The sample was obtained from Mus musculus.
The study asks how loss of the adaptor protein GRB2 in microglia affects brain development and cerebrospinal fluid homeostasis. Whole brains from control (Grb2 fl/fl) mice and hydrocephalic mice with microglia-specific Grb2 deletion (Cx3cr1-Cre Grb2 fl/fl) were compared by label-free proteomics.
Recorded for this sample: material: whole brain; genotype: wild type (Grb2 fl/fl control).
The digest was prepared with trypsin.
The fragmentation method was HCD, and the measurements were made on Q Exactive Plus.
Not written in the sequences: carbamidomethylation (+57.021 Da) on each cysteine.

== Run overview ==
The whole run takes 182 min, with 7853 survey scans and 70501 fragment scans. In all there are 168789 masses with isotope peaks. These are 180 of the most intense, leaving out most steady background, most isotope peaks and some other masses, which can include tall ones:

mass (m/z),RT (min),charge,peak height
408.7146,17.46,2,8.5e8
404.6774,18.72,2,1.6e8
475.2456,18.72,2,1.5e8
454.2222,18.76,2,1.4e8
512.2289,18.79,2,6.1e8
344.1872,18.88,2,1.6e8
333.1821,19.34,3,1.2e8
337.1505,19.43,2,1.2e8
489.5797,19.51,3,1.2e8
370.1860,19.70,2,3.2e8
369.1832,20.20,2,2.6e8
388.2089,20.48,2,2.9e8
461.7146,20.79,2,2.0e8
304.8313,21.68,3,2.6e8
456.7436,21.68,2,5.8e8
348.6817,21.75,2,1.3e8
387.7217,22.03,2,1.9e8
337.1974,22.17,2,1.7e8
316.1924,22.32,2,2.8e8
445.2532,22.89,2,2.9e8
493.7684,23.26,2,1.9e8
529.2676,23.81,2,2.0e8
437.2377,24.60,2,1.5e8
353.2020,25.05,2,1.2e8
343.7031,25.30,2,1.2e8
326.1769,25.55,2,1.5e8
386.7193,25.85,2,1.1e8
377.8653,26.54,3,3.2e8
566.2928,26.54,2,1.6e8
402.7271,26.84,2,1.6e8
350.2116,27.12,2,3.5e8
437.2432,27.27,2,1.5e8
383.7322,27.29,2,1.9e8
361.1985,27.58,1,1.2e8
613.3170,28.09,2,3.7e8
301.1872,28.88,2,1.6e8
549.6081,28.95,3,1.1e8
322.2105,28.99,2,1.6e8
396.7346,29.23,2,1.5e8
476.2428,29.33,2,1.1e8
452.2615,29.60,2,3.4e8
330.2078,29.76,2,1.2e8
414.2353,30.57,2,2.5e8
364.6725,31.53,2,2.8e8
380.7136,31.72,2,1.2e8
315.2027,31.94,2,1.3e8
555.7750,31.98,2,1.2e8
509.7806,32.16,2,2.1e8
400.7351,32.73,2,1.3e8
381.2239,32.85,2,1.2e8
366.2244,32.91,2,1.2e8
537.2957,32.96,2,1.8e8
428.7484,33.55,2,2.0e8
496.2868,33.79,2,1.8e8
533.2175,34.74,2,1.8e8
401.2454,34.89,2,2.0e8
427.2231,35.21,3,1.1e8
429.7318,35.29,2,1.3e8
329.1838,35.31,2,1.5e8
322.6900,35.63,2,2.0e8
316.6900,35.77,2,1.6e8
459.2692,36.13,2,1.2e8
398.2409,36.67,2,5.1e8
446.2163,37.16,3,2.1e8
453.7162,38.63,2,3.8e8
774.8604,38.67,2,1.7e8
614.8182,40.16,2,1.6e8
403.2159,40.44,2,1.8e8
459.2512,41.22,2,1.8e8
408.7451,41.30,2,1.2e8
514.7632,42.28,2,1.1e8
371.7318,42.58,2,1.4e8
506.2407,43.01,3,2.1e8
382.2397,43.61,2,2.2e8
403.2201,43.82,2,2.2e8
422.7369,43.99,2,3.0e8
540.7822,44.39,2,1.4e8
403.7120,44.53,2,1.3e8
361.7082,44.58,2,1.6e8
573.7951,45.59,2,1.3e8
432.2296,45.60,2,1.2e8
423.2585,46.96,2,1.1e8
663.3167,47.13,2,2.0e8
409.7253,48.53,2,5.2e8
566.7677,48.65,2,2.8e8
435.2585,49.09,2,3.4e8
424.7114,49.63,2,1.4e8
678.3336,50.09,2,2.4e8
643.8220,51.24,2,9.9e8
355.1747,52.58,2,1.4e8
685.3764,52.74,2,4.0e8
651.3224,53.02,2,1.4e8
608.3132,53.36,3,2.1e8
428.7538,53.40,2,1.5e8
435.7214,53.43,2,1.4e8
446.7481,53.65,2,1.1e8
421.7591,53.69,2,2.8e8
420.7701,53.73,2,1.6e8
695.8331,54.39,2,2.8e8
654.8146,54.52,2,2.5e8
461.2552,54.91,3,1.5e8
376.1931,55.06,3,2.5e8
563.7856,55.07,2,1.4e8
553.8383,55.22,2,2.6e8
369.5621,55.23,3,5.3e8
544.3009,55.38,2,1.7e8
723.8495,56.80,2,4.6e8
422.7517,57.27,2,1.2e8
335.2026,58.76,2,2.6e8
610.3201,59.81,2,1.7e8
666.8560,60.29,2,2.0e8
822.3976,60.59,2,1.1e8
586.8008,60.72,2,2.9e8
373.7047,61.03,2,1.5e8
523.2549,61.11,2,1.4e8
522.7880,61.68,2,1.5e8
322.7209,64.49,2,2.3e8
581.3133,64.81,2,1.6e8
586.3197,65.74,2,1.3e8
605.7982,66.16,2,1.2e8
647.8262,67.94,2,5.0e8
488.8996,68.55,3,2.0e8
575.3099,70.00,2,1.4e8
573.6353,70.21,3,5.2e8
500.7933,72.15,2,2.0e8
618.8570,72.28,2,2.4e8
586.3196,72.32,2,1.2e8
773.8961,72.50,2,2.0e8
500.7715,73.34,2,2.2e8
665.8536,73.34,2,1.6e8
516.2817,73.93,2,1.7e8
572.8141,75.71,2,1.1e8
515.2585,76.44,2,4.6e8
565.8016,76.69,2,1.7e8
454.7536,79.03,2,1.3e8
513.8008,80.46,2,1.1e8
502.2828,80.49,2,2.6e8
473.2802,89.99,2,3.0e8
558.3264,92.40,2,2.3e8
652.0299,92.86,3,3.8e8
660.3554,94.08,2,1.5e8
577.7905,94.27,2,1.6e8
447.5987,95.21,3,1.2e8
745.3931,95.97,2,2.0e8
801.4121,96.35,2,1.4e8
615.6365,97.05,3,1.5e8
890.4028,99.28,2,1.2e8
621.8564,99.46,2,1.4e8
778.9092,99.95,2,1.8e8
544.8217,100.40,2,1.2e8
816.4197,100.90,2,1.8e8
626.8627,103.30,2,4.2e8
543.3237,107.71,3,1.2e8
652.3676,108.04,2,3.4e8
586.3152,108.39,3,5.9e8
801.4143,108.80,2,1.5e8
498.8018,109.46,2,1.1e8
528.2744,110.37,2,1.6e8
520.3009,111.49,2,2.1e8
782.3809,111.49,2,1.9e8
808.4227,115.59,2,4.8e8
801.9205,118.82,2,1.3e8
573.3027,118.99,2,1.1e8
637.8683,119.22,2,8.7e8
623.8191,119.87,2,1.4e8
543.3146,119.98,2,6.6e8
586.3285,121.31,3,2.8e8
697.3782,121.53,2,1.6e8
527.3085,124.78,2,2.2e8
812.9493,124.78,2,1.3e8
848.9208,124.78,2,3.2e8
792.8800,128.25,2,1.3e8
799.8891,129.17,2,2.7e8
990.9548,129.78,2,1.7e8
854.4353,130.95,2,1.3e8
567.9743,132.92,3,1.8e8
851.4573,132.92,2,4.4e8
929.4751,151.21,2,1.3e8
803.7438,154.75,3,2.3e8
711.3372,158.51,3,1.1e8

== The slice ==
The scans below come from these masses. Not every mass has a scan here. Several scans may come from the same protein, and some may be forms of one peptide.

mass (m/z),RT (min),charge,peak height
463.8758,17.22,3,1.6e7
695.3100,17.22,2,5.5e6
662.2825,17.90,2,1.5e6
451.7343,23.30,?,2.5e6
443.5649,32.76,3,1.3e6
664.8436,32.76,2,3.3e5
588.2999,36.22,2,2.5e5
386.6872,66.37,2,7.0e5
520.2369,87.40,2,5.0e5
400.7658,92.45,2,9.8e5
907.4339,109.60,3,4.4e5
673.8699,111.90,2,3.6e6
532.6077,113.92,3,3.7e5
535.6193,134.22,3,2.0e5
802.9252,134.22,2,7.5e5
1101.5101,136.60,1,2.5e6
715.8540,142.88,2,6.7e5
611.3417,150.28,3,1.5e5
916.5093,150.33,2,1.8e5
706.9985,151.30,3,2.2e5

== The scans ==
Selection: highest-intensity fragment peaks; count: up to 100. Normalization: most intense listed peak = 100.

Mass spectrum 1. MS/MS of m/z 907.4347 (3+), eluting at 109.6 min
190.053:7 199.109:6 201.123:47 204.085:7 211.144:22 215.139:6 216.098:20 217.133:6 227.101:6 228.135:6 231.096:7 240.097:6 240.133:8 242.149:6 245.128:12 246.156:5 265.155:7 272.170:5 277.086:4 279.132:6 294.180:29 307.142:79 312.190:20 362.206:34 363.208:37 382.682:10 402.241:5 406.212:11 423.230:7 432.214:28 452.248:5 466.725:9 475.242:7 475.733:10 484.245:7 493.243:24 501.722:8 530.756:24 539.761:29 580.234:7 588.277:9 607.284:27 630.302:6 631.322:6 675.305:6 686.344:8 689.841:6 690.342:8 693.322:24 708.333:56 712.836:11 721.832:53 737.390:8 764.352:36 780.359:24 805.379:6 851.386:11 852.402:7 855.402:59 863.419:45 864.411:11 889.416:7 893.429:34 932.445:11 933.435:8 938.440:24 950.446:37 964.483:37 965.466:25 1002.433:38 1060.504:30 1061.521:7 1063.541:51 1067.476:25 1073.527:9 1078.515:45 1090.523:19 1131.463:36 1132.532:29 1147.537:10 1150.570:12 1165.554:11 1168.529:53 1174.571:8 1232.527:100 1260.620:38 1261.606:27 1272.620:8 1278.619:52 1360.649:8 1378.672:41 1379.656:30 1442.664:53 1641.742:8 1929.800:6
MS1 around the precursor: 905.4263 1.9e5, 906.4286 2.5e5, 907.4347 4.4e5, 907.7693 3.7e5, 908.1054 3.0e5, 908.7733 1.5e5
Peptide: ISPEDTHLAVSQPLTEM(ox)FTNSVCK, probability 99%
Fragment matches:
mz,ion
199.109,int. PE-CO
201.123,b(2)
211.144,int. PL
215.139,int. LT
216.098,int. SQ
227.101,int. PE
231.096,int. TE
277.086,int. EM(ox)
294.180,int. PLT-H2O
307.142,y(2)
312.190,int. PLT
406.212,y(3)
493.243,y(4)
501.722,y(8)^2+
580.234,int. PEDTH
607.284,y(5)
689.841,y(12)-CH4SO^2+
690.342,y(12)-CH4SO^2+ isotope
693.322,int. PEDTHL
708.333,y(6)
712.836,y(12)-H2O^2+
721.832,y(12)^2+
780.359,b(7)
855.402,y(7)
893.429,b(8)
938.440,y(8)-CH4SO
964.483,b(9)
1002.433,y(8)
1063.541,b(10)
1067.476,y(9)-CH4SO
1131.463,y(9)
1147.537,y(20)^2+
1150.570,b(11)
1168.529,y(10)-CH4SO
1232.527,y(10)
1260.620,b(12)-H2O
1261.606,b(12)-NH3
1278.619,b(12)
1360.649,prec^2+
1378.672,y(12)-CH4SO
1442.664,y(12)

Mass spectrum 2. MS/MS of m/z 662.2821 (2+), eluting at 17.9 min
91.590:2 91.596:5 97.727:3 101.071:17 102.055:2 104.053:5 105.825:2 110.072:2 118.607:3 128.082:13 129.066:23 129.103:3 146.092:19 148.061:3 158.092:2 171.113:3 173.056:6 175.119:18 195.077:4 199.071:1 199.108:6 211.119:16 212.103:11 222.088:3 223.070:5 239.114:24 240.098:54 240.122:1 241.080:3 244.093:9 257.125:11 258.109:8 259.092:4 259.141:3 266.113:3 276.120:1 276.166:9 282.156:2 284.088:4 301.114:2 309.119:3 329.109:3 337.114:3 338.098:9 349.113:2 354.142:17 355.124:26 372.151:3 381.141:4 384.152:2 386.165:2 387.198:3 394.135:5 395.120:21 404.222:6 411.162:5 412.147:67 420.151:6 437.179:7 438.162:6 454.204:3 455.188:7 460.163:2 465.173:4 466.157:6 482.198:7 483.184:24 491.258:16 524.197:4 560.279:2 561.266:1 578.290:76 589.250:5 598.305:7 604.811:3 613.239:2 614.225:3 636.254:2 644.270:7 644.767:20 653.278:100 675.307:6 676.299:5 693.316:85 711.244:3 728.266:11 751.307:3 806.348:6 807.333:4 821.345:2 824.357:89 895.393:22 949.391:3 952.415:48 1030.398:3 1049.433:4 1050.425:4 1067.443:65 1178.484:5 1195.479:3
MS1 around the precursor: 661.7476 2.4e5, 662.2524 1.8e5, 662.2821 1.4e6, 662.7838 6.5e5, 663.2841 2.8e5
Peptide: QQDGAMDSSQTR, probability 99%
Fragment matches:
mz,ion
101.071,a(1)
104.053,Imm-M
129.066,int. GA
158.092,y(1)-NH3
173.056,int. DG
175.119,y(1)
239.114,b(2)-H2O
240.098,b(2)-NH3
244.093,int. QD
257.125,b(2)
259.141,y(2)-NH3
276.166,y(2)
301.114,int. QDG
354.142,b(3)-H2O
355.124,b(3)-NH3
372.151,b(3)
387.198,y(3)-NH3
404.222,y(3)
411.162,b(4)-H2O
412.147,b(4)-NH3
482.198,b(5)-H2O
483.184,b(5)-NH3
491.258,y(4)
560.279,y(5)-H2O
561.266,y(5)-NH3
578.290,y(5)
589.250,y(11)-H2O^2+
613.239,b(6)-H2O
614.225,b(6)-NH3
653.278,prec-H2O^2+
675.307,y(6)-H2O
693.316,y(6)
728.266,b(7)-H2O
806.348,y(7)-H2O
807.333,y(7)-NH3
824.357,y(7)
895.393,y(8)
952.415,y(9)
1030.398,b(10)-H2O
1049.433,y(10)-H2O
1050.425,y(10)-NH3
1067.443,y(10)
1178.484,y(11)-NH3

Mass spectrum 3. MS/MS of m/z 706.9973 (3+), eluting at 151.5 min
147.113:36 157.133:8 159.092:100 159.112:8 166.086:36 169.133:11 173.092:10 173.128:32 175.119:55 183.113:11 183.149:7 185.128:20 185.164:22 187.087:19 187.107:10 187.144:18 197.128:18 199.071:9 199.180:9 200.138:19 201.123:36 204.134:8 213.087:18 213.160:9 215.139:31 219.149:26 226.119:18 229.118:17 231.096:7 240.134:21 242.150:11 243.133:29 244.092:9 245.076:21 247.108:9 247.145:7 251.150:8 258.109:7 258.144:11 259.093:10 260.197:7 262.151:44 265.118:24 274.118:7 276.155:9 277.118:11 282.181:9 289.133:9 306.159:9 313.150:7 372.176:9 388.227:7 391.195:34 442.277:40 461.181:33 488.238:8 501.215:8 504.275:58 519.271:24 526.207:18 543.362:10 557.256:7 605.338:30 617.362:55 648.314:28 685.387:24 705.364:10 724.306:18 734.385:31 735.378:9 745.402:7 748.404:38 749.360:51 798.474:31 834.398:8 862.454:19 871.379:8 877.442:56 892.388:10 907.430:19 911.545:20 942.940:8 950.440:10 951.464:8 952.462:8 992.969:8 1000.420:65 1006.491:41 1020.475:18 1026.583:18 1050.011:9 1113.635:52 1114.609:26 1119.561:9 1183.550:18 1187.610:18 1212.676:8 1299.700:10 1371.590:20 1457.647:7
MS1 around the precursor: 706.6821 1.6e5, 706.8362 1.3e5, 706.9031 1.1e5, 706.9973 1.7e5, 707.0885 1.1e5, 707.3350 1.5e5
Peptide: LHCDPTFELEEMILESR, probability 99%
Fragment matches:
mz,ion
175.119,y(1)
251.150,b(2)
262.151,y(2)
372.176,int. ELE
391.195,y(3)
504.275,y(4)
526.207,b(4)
557.256,b(9)^2+
617.362,y(5)
724.306,b(6)
748.404,y(6)
871.379,b(7)
877.442,y(7)
1000.420,b(8)
1006.491,y(8)
1119.561,y(9)
1371.590,b(11)

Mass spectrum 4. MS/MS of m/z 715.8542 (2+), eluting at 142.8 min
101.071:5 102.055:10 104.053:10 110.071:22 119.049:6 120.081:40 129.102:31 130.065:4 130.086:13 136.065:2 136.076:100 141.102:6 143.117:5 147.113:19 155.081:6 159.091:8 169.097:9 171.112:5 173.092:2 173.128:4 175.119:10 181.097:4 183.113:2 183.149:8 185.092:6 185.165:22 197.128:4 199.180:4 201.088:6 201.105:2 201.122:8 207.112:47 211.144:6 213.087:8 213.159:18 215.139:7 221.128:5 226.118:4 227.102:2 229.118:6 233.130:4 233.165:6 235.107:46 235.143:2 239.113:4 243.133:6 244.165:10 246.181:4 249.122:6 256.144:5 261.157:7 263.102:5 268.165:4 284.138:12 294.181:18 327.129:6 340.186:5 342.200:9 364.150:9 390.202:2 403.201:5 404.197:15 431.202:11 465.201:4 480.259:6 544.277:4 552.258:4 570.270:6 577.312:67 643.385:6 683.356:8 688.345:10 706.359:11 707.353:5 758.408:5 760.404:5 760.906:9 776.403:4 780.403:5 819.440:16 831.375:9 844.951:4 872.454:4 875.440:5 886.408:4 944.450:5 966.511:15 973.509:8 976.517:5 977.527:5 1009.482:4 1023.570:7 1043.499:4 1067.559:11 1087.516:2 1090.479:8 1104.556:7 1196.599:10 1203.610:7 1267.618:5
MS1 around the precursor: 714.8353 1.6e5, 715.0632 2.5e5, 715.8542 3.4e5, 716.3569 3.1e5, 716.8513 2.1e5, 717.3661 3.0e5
Peptide: YAETFLEPWFK, probability 99%
Fragment matches:
mz,ion
102.055,Imm-E
120.081,Imm-F
129.102,y(1)-H2O
130.086,y(1)-NH3
136.076,Imm-Y
147.113,y(1)
159.091,Imm-W
173.092,int. AE-CO
201.088,int. AE
207.112,a(2)
215.139,int. LE-CO
221.128,int. TF-CO
227.102,int. EP
233.165,int. FL-CO
235.107,b(2)
243.133,int. LE
249.122,int. TF
256.144,int. PW-CO
261.157,int. FL
284.138,int. PW
294.181,y(2)
340.186,int. LEP
364.150,b(3)
390.202,int. FLE
465.201,b(4)
480.259,y(3)
577.312,y(4)
688.345,y(5)-H2O
706.359,y(5)
819.440,y(6)
966.511,y(7)
1067.559,y(8)
1196.599,y(9)
Apparently also in the isolation window: M(ox)LLDPMGGIVMTNDGNAILR (3+, m/z 716.36): y(1) 175.119, y(6) 643.385, b(8) 831.375, y(8) 872.454, y(9) 973.509, y(11) 1203.610

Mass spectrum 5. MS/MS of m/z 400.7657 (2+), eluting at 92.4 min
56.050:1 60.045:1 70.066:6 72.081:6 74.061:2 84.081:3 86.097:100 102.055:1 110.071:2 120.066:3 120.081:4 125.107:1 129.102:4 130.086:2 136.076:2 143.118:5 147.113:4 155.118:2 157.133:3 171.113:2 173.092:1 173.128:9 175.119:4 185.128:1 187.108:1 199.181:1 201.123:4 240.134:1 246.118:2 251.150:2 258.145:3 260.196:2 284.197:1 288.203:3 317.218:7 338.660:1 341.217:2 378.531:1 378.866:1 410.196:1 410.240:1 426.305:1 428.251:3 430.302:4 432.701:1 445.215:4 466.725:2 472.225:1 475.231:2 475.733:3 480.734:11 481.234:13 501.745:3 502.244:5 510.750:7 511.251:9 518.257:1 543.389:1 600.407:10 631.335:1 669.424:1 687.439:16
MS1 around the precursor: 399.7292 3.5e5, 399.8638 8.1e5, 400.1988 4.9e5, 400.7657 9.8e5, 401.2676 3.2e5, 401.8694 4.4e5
Peptide: LSGLLGLK, probability 99%
Fragment matches:
mz,ion
60.045,Imm-S
84.081,Imm-K-NH3
86.097,Imm-L/I
129.102,y(1)-H2O
130.086,y(1)-NH3
143.118,int. GL-CO
147.113,y(1)
171.113,int. GL
173.128,a(2)
201.123,b(2)
240.134,b(3)-H2O
258.145,b(3)
260.196,y(2)
284.197,int. GLL
317.218,y(3)
341.217,int. GLLG
430.302,y(4)
543.389,y(5)
600.407,y(6)
669.424,y(7)-H2O
687.439,y(7)

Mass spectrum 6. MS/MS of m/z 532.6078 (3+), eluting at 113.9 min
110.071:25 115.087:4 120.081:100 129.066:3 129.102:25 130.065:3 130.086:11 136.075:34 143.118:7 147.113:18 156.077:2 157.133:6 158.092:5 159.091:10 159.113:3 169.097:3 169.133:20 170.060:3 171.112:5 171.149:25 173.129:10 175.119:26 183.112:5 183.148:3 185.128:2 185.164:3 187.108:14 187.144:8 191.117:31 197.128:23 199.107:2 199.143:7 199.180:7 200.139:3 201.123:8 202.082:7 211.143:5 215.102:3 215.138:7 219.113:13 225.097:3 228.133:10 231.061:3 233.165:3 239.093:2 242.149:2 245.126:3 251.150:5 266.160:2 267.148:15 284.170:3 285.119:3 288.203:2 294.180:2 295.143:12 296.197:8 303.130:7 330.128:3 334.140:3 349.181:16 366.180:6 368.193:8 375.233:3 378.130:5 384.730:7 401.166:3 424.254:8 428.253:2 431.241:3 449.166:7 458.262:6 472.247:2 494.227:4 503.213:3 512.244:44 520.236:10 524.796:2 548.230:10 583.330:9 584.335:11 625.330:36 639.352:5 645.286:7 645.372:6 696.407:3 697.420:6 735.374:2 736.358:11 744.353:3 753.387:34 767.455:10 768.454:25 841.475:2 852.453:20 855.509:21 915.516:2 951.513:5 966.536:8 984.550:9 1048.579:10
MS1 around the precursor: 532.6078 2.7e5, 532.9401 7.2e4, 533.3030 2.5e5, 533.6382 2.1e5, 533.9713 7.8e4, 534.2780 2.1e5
Peptide: AFDDVPVVQIYSSR, probability 99%
Fragment matches:
mz,ion
120.081,Imm-F
136.075,Imm-Y
158.092,y(1)-NH3
169.133,int. VP-CO
175.119,y(1)
187.108,int. DV-CO
191.117,a(2)
197.128,int. VP
200.139,int. VQ-CO
215.102,int. DV
219.113,b(2)
228.133,int. VQ
231.061,int. DD
242.149,int. QI
245.126,y(2)-NH3
296.197,int. VPV
330.128,int. DDV
334.140,b(3)
349.181,y(3)
368.193,y(6)-H2O^2+
378.130,int. FDD
424.254,int. PVVQ
449.166,b(4)
494.227,y(4)-H2O
512.244,y(4)
520.236,a(5)
524.796,y(9)^2+
548.230,b(5)
625.330,y(5)
645.286,b(6)
735.374,y(6)-H2O
736.358,y(6)-NH3
744.353,b(7)
753.387,y(6)
852.453,y(7)
951.513,y(8)
1048.579,y(9)
Apparently also in the isolation window: VVSNTIEPLTLFHK (3+, m/z 533.30): y(1) 147.113, b(2) 199.143, y(2) 284.170, y(3) 431.241, y(5) 645.372, y(7) 855.509, y(8) 984.550

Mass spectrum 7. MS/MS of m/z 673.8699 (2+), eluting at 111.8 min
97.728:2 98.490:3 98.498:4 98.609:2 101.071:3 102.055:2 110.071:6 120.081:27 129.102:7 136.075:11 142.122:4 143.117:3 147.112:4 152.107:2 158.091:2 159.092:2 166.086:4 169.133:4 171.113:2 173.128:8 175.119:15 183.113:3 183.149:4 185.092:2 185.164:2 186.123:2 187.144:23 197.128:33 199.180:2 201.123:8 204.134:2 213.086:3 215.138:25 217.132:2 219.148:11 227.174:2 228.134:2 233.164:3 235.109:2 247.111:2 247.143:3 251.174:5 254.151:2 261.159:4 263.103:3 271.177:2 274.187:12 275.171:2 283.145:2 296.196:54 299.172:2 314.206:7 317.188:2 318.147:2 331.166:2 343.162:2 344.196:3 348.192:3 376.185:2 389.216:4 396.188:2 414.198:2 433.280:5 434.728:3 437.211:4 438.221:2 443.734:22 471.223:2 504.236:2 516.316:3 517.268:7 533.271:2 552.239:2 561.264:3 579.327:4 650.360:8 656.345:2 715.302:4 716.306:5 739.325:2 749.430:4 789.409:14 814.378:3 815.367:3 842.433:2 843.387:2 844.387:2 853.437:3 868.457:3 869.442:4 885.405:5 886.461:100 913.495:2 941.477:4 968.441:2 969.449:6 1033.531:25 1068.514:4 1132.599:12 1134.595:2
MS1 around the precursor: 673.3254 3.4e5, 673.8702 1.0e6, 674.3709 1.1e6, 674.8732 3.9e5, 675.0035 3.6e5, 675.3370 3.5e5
Peptide: LTVFPDGTLEVR, probability 99%
Fragment matches:
mz,ion
102.055,Imm-E
120.081,Imm-F
158.091,y(1)-NH3
173.128,int. TV-CO
175.119,y(1)
183.113,int. TV-H2O
185.092,int. PD-CO
187.144,a(2)
197.128,b(2)-H2O
201.123,int. TV
213.086,int. PD
215.138,b(2)
219.148,int. VF-CO
247.143,int. VF
274.187,y(2)
296.196,b(3)-H2O
314.206,b(3)
344.196,int. VFP
348.192,int. TVF
434.728,y(8)-H2O^2+
443.734,y(8)^2+
516.316,y(4)
517.268,y(9)^2+
789.409,y(7)
868.457,y(8)-H2O
869.442,y(8)-NH3
886.461,y(8)
1033.531,y(9)
1132.599,y(10)
Apparently also in the isolation window: TLVM(ox)AVYDFDR (2+, m/z 673.32): y(3) 437.211, y(4) 552.239, y(5) 715.302, y(7) 885.405

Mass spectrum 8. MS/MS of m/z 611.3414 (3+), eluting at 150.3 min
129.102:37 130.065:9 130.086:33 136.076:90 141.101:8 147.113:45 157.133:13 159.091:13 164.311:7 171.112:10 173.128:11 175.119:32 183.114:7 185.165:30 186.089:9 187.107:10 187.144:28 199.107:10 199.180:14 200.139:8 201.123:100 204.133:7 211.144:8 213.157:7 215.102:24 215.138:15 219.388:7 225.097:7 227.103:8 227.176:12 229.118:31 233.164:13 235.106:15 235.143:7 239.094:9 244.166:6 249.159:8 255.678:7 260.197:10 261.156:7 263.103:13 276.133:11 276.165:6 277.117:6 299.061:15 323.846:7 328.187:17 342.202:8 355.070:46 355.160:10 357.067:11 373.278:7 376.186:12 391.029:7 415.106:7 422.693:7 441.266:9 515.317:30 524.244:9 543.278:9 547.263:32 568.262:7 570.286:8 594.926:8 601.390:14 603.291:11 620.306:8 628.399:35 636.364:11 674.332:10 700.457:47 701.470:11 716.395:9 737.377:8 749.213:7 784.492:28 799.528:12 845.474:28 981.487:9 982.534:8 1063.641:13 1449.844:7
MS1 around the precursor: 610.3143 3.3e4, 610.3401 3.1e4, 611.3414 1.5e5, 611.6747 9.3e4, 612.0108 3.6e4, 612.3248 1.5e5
Peptide: VDLTNPEYTVVVEIIK, probability 99%
Fragment matches:
mz,ion
129.102,y(1)-H2O
130.086,y(1)-NH3
136.076,Imm-Y
147.113,y(1)
187.107,a(2)
187.144,y(3)^2+
215.102,b(2)
260.197,y(2)
328.187,b(3)
342.202,int. VEI
373.278,y(3)
543.278,b(5)
601.390,y(5)
636.364,y(11)-H2O^2+
700.457,y(6)
799.528,y(7)
1063.641,y(9)

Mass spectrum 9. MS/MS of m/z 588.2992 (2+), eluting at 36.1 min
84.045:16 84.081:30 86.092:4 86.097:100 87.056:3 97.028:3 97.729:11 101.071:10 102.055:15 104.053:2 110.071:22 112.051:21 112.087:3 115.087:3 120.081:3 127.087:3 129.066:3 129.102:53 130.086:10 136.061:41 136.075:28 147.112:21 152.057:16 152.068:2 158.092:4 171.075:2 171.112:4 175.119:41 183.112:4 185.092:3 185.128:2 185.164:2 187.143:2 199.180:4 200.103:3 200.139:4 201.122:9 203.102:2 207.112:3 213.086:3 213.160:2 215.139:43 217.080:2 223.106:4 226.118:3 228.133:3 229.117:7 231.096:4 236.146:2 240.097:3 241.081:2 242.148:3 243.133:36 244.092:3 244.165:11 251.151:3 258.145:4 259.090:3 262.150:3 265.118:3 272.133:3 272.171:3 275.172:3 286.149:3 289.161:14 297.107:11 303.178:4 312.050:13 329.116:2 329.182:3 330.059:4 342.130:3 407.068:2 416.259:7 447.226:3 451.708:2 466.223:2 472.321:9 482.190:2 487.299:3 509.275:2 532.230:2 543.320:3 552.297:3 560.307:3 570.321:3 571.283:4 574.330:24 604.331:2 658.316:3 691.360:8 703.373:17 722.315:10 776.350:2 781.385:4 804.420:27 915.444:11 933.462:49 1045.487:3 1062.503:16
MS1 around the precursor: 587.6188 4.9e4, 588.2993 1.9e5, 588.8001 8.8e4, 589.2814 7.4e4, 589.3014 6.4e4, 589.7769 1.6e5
Peptide: IEETESALQR, probability 99%
Fragment matches:
mz,ion
84.045,Imm-E-H2O
86.097,Imm-L/I
101.071,Imm-Q
102.055,Imm-E
112.087,Imm-R-NH3
158.092,y(1)-NH3
175.119,y(1)
185.128,int. AL
203.102,int. ET-CO
213.086,int. ET-H2O
215.139,a(2)
217.080,int. ES
231.096,int. ET
241.081,int. EE-H2O
242.148,int. LQ
243.133,b(2)
259.090,int. EE
286.149,y(2)-NH3
303.178,y(2)
416.259,y(3)
487.299,y(4)
574.330,y(5)
703.373,y(6)
804.420,y(7)
915.444,y(8)-H2O
933.462,y(8)
1045.487,y(9)-NH3
1062.503,y(9)

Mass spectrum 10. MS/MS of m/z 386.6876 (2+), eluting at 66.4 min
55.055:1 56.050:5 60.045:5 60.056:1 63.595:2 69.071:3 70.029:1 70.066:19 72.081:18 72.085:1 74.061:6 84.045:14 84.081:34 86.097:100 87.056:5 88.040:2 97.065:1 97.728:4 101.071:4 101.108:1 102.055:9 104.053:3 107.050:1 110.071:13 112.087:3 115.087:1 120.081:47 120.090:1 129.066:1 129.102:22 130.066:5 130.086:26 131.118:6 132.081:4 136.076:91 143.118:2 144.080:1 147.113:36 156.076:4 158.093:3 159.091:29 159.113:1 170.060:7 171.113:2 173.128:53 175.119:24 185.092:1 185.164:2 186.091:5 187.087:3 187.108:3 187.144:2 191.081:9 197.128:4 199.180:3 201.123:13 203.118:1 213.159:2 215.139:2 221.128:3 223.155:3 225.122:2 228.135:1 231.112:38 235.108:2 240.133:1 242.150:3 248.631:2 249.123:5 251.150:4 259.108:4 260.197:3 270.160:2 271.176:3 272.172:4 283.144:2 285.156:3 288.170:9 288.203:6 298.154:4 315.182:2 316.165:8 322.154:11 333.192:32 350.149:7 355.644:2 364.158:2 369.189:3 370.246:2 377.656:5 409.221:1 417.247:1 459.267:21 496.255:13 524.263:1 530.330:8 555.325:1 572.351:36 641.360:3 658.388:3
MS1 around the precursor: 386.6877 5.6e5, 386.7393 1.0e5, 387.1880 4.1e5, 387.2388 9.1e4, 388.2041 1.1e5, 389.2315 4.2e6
Peptide: no peptide assigned

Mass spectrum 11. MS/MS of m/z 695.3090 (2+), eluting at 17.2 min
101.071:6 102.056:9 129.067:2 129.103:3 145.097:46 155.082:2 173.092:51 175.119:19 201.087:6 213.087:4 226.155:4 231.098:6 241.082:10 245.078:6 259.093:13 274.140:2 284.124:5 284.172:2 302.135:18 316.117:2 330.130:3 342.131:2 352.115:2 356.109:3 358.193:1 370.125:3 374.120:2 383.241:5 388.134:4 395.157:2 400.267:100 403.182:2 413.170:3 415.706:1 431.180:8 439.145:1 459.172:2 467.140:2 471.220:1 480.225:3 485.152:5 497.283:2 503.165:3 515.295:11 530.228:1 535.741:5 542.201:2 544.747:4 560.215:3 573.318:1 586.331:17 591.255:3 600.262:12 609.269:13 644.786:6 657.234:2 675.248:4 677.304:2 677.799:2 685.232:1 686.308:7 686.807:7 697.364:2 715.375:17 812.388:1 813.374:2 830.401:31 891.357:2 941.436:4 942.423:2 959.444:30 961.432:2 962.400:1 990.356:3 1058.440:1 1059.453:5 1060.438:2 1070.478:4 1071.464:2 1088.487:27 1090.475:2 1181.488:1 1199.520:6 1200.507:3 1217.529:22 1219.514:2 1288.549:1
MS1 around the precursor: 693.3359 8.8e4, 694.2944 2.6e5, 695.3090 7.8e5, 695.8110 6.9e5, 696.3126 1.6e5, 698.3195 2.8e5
Peptide: TAEEEDEADPKR, probability 99%
Fragment matches:
mz,ion
102.056,Imm-E
145.097,a(2)
155.082,b(2)-H2O
173.092,b(2)
175.119,y(1)
201.087,int. AE
213.087,int. DP
226.155,int. PK
231.098,int. EE-CO
241.082,int. EE-H2O
245.078,int. ED
259.093,int. EE
274.140,a(3)
284.124,b(3)-H2O
302.135,b(3)
316.117,int. DEA
330.130,int. AEE
356.109,int. EED-H2O
358.193,y(6)^2+
370.125,int. EEE-H2O
374.120,int. EED
383.241,y(3)-NH3
388.134,int. EEE
400.267,y(3)
403.182,a(4)
413.170,b(4)-H2O
415.706,y(7)^2+
431.180,b(4)
459.172,int. AEEE
471.220,y(8)-H2O^2+
480.225,y(8)^2+
497.283,y(4)-H2O
503.165,int. EEED
515.295,y(4)
535.741,y(9)-H2O^2+
544.747,y(9)^2+
560.215,b(5)
586.331,y(5)
600.262,y(10)-H2O^2+
609.269,y(10)^2+
644.786,y(11)^2+
657.234,b(6)-H2O
675.248,b(6)
686.308,prec-H2O^2+
686.807,prec-H2O^2+ isotope
697.364,y(6)-H2O
715.375,y(6)
812.388,y(7)-H2O
813.374,y(7)-NH3
830.401,y(7)
941.436,y(8)-H2O
942.423,y(8)-NH3
959.444,y(8)
990.356,b(9)
1070.478,y(9)-H2O
1071.464,y(9)-NH3
1088.487,y(9)
1199.520,y(10)-H2O
1200.507,y(10)-NH3
1217.529,y(10)

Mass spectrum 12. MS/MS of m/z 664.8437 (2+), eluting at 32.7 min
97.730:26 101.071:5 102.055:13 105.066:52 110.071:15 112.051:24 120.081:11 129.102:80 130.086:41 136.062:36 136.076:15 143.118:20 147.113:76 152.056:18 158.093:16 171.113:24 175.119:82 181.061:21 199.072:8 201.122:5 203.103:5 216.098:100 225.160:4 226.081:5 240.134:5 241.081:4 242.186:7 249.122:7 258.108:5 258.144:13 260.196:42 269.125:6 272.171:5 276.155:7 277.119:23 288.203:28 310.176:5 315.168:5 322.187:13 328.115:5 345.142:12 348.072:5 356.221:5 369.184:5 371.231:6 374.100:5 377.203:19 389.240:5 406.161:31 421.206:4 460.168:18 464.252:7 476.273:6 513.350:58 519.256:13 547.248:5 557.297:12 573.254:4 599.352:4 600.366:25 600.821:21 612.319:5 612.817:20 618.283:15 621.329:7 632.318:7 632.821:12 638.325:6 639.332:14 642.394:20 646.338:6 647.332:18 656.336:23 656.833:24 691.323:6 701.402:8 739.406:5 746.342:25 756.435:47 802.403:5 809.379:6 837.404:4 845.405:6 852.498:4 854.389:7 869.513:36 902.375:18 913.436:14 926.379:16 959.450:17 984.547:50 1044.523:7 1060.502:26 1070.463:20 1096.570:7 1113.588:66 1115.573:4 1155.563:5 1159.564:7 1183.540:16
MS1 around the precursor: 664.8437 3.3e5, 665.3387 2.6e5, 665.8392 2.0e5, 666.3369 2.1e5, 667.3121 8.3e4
Peptide: SQEDLNEPIKR, probability 99%
Fragment matches:
mz,ion
101.071,Imm-Q
102.055,Imm-E
158.093,y(1)-NH3
175.119,y(1)
199.072,b(2)-NH3
216.098,b(2)
328.115,b(3)-NH3
345.142,b(3)
460.168,b(4)
513.350,y(4)
557.297,y(9)^2+
573.254,b(5)
612.319,y(10)-H2O^2+
612.817,y(10)-NH3^2+
621.329,y(10)^2+
642.394,y(5)
656.336,prec-NH3^2+
656.833,prec-NH3^2+ isotope
739.406,y(6)-NH3
756.435,y(6)
852.498,y(7)-NH3
869.513,y(7)
984.547,y(8)
1096.570,y(9)-NH3
1113.588,y(9)
Apparently also in the isolation window: AVVTNVQAENER (2+, m/z 665.34): b(2) 171.113, b(4) 371.231, y(4) 547.248, y(5) 618.283, y(6) 746.342, y(7) 845.405, y(8) 959.450, y(9) 1060.502, b(11) 1155.563, y(10) 1159.564

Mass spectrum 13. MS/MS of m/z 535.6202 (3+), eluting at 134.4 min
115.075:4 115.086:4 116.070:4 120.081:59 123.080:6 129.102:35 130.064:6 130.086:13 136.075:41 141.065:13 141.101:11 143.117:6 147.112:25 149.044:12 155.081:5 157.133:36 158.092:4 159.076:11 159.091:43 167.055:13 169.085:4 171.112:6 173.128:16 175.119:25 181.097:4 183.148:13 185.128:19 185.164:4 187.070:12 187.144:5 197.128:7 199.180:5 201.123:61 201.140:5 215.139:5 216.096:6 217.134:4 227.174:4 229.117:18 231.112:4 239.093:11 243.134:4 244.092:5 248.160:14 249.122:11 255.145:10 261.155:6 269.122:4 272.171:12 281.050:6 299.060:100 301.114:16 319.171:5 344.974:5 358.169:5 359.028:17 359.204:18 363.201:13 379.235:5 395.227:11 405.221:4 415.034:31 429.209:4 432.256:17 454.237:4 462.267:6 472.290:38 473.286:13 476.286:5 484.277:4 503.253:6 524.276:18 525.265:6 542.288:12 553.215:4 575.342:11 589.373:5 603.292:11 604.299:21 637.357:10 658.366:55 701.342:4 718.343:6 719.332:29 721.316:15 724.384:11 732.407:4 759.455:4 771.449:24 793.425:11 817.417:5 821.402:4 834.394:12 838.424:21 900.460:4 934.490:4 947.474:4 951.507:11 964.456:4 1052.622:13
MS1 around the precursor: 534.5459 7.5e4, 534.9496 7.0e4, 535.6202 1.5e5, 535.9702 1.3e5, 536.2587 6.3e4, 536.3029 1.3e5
Peptide: ADGDPPPAILWLSPR, probability 99%
Fragment matches:
mz,ion
158.092,y(1)-NH3
159.076,a(2)
159.091,Imm-W
175.119,y(1)
187.070,b(2)
216.096,a(3)
244.092,b(3)
255.145,y(2)-NH3
272.171,y(2)
359.204,y(3)
363.201,int. PPPA
379.235,int. PPAI
472.290,y(4)
476.286,int. PPPAI
553.215,b(6)
575.342,y(10)^2+
589.373,int. PPPAIL
658.366,y(5)
721.316,b(8)
771.449,y(6)
834.394,b(9)
947.474,b(10)
1052.622,y(9)

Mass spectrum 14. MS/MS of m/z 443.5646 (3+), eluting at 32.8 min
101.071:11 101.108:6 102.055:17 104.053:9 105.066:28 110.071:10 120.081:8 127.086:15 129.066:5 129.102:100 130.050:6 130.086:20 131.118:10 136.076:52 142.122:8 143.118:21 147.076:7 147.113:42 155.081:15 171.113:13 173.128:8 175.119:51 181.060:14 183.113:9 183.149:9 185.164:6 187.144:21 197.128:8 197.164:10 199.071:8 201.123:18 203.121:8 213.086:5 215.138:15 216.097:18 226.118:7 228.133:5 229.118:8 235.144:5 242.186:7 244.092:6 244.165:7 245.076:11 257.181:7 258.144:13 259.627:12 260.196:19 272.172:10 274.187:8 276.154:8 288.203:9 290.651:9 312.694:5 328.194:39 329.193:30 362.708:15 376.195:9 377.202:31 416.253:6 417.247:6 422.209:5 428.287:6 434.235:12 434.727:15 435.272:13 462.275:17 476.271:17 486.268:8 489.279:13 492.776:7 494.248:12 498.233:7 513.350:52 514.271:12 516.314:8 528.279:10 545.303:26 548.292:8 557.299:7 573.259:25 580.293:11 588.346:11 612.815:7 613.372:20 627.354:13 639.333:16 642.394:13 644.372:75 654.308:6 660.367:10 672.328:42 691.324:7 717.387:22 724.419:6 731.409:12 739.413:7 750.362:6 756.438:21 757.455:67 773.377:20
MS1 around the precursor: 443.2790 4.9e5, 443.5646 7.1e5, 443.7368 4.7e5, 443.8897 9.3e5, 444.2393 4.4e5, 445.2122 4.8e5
Same neutral mass as scan 12, at another charge and at about the same time. Shared peaks include scan 12's b(2), b(5), y(1), y(4), y(5), y(6) and y(9)^2+.
Peptide: SQEDLNEPIKR, probability 99%
Fragment matches:
mz,ion
101.071,Imm-Q
101.108,Imm-K
102.055,Imm-E
175.119,y(1)
199.071,b(2)-NH3
216.097,b(2)
257.181,y(4)^2+
312.694,y(5)-H2O^2+
435.272,y(7)^2+
492.776,y(8)^2+
513.350,y(4)
548.292,y(9)-H2O^2+
557.299,y(9)^2+
573.259,b(5)
612.815,y(10)-NH3^2+
642.394,y(5)
739.413,y(6)-NH3
756.438,y(6)

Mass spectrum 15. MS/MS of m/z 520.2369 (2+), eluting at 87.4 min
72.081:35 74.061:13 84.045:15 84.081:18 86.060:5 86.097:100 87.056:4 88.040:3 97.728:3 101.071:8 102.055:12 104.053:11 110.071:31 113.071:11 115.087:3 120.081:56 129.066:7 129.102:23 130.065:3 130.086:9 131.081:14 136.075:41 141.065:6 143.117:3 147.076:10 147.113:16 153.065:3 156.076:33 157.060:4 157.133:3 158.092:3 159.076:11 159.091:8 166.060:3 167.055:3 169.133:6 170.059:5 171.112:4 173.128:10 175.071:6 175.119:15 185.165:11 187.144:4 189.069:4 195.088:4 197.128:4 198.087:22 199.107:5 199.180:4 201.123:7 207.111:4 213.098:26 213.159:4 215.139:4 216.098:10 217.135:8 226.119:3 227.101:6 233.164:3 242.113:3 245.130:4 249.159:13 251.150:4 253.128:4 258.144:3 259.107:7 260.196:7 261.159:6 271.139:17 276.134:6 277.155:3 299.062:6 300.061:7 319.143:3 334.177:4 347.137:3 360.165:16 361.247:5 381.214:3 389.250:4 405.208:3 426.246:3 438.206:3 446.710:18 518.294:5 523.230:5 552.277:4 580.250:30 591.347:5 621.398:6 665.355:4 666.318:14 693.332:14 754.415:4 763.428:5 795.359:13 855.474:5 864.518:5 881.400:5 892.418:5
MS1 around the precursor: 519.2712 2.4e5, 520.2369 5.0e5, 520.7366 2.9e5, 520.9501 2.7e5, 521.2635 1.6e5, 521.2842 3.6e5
Peptide: GTGMIGYFGH, probability 99%
Fragment matches:
mz,ion
74.061,Imm-T
86.097,Imm-L/I
104.053,Imm-M
110.071,Imm-H
120.081,Imm-F
131.081,a(2)
136.075,Imm-Y
141.065,b(2)-H2O
143.117,int. IG-CO
156.076,y(1)
159.076,b(2)
171.112,int. IG
189.069,int. GM
195.088,y(2)-H2O
198.087,b(3)-H2O
213.098,y(2)
216.098,b(3)
217.135,int. MI-CO
245.130,int. MI
319.143,a(4)
334.177,int. IGY
347.137,b(4)
360.165,y(3)
523.230,y(4)
580.250,y(5)
693.332,y(6)
881.400,y(8)

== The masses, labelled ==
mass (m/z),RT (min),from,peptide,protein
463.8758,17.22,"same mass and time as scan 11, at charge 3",TAEEEDEADPKR,Ptms
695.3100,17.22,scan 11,TAEEEDEADPKR,Ptms
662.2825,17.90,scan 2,QQDGAMDSSQTR,Atp2b3
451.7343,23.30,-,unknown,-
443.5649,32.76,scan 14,SQEDLNEPIKR,Clasp1
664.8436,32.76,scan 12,SQEDLNEPIKR,Clasp1
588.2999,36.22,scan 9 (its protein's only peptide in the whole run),IEETESALQR,Jakmip3 (rests on one peptide)
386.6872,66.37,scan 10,unknown,-
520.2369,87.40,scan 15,GTGMIGYFGH,Purg
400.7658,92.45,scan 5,LSGLLGLK,Arl6
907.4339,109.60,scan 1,ISPEDTHLAVSQPLTEM(ox)FTNSVCK,Sgtb
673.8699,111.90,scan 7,LTVFPDGTLEVR,Lingo1
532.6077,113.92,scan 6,AFDDVPVVQIYSSR,Clasp1
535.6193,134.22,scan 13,ADGDPPPAILWLSPR,Lingo1
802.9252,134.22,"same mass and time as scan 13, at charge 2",ADGDPPPAILWLSPR,Lingo1
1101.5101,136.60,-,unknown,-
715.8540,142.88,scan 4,YAETFLEPWFK,Thumpd1
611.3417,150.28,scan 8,VDLTNPEYTVVVEIIK,Thumpd1
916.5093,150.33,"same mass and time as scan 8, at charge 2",VDLTNPEYTVVVEIIK,Thumpd1
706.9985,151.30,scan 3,LHCDPTFELEEMILESR,Stk32c

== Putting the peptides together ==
- Scans 4 and 8: 2 peptides of THUMP domain-containing protein 1 (Thumpd1, Q99J36). These scans cover residues 179-189 and 230-245 of its 350 residues.
- Scans 6, 12 and 14: 2 peptides of CLIP-associating protein 1 (Clasp1, Q80TV8). These scans cover residues 305-318 and 1193-1203 of its 1535 residues.
- Scans 7 and 13: 2 peptides of Leucine-rich repeat and immunoglobulin-like domain-containing nogo receptor-interacting protein 1 (Lingo1, Q9D1T0). These scans cover residues 442-456 and 468-479 of its 614 residues.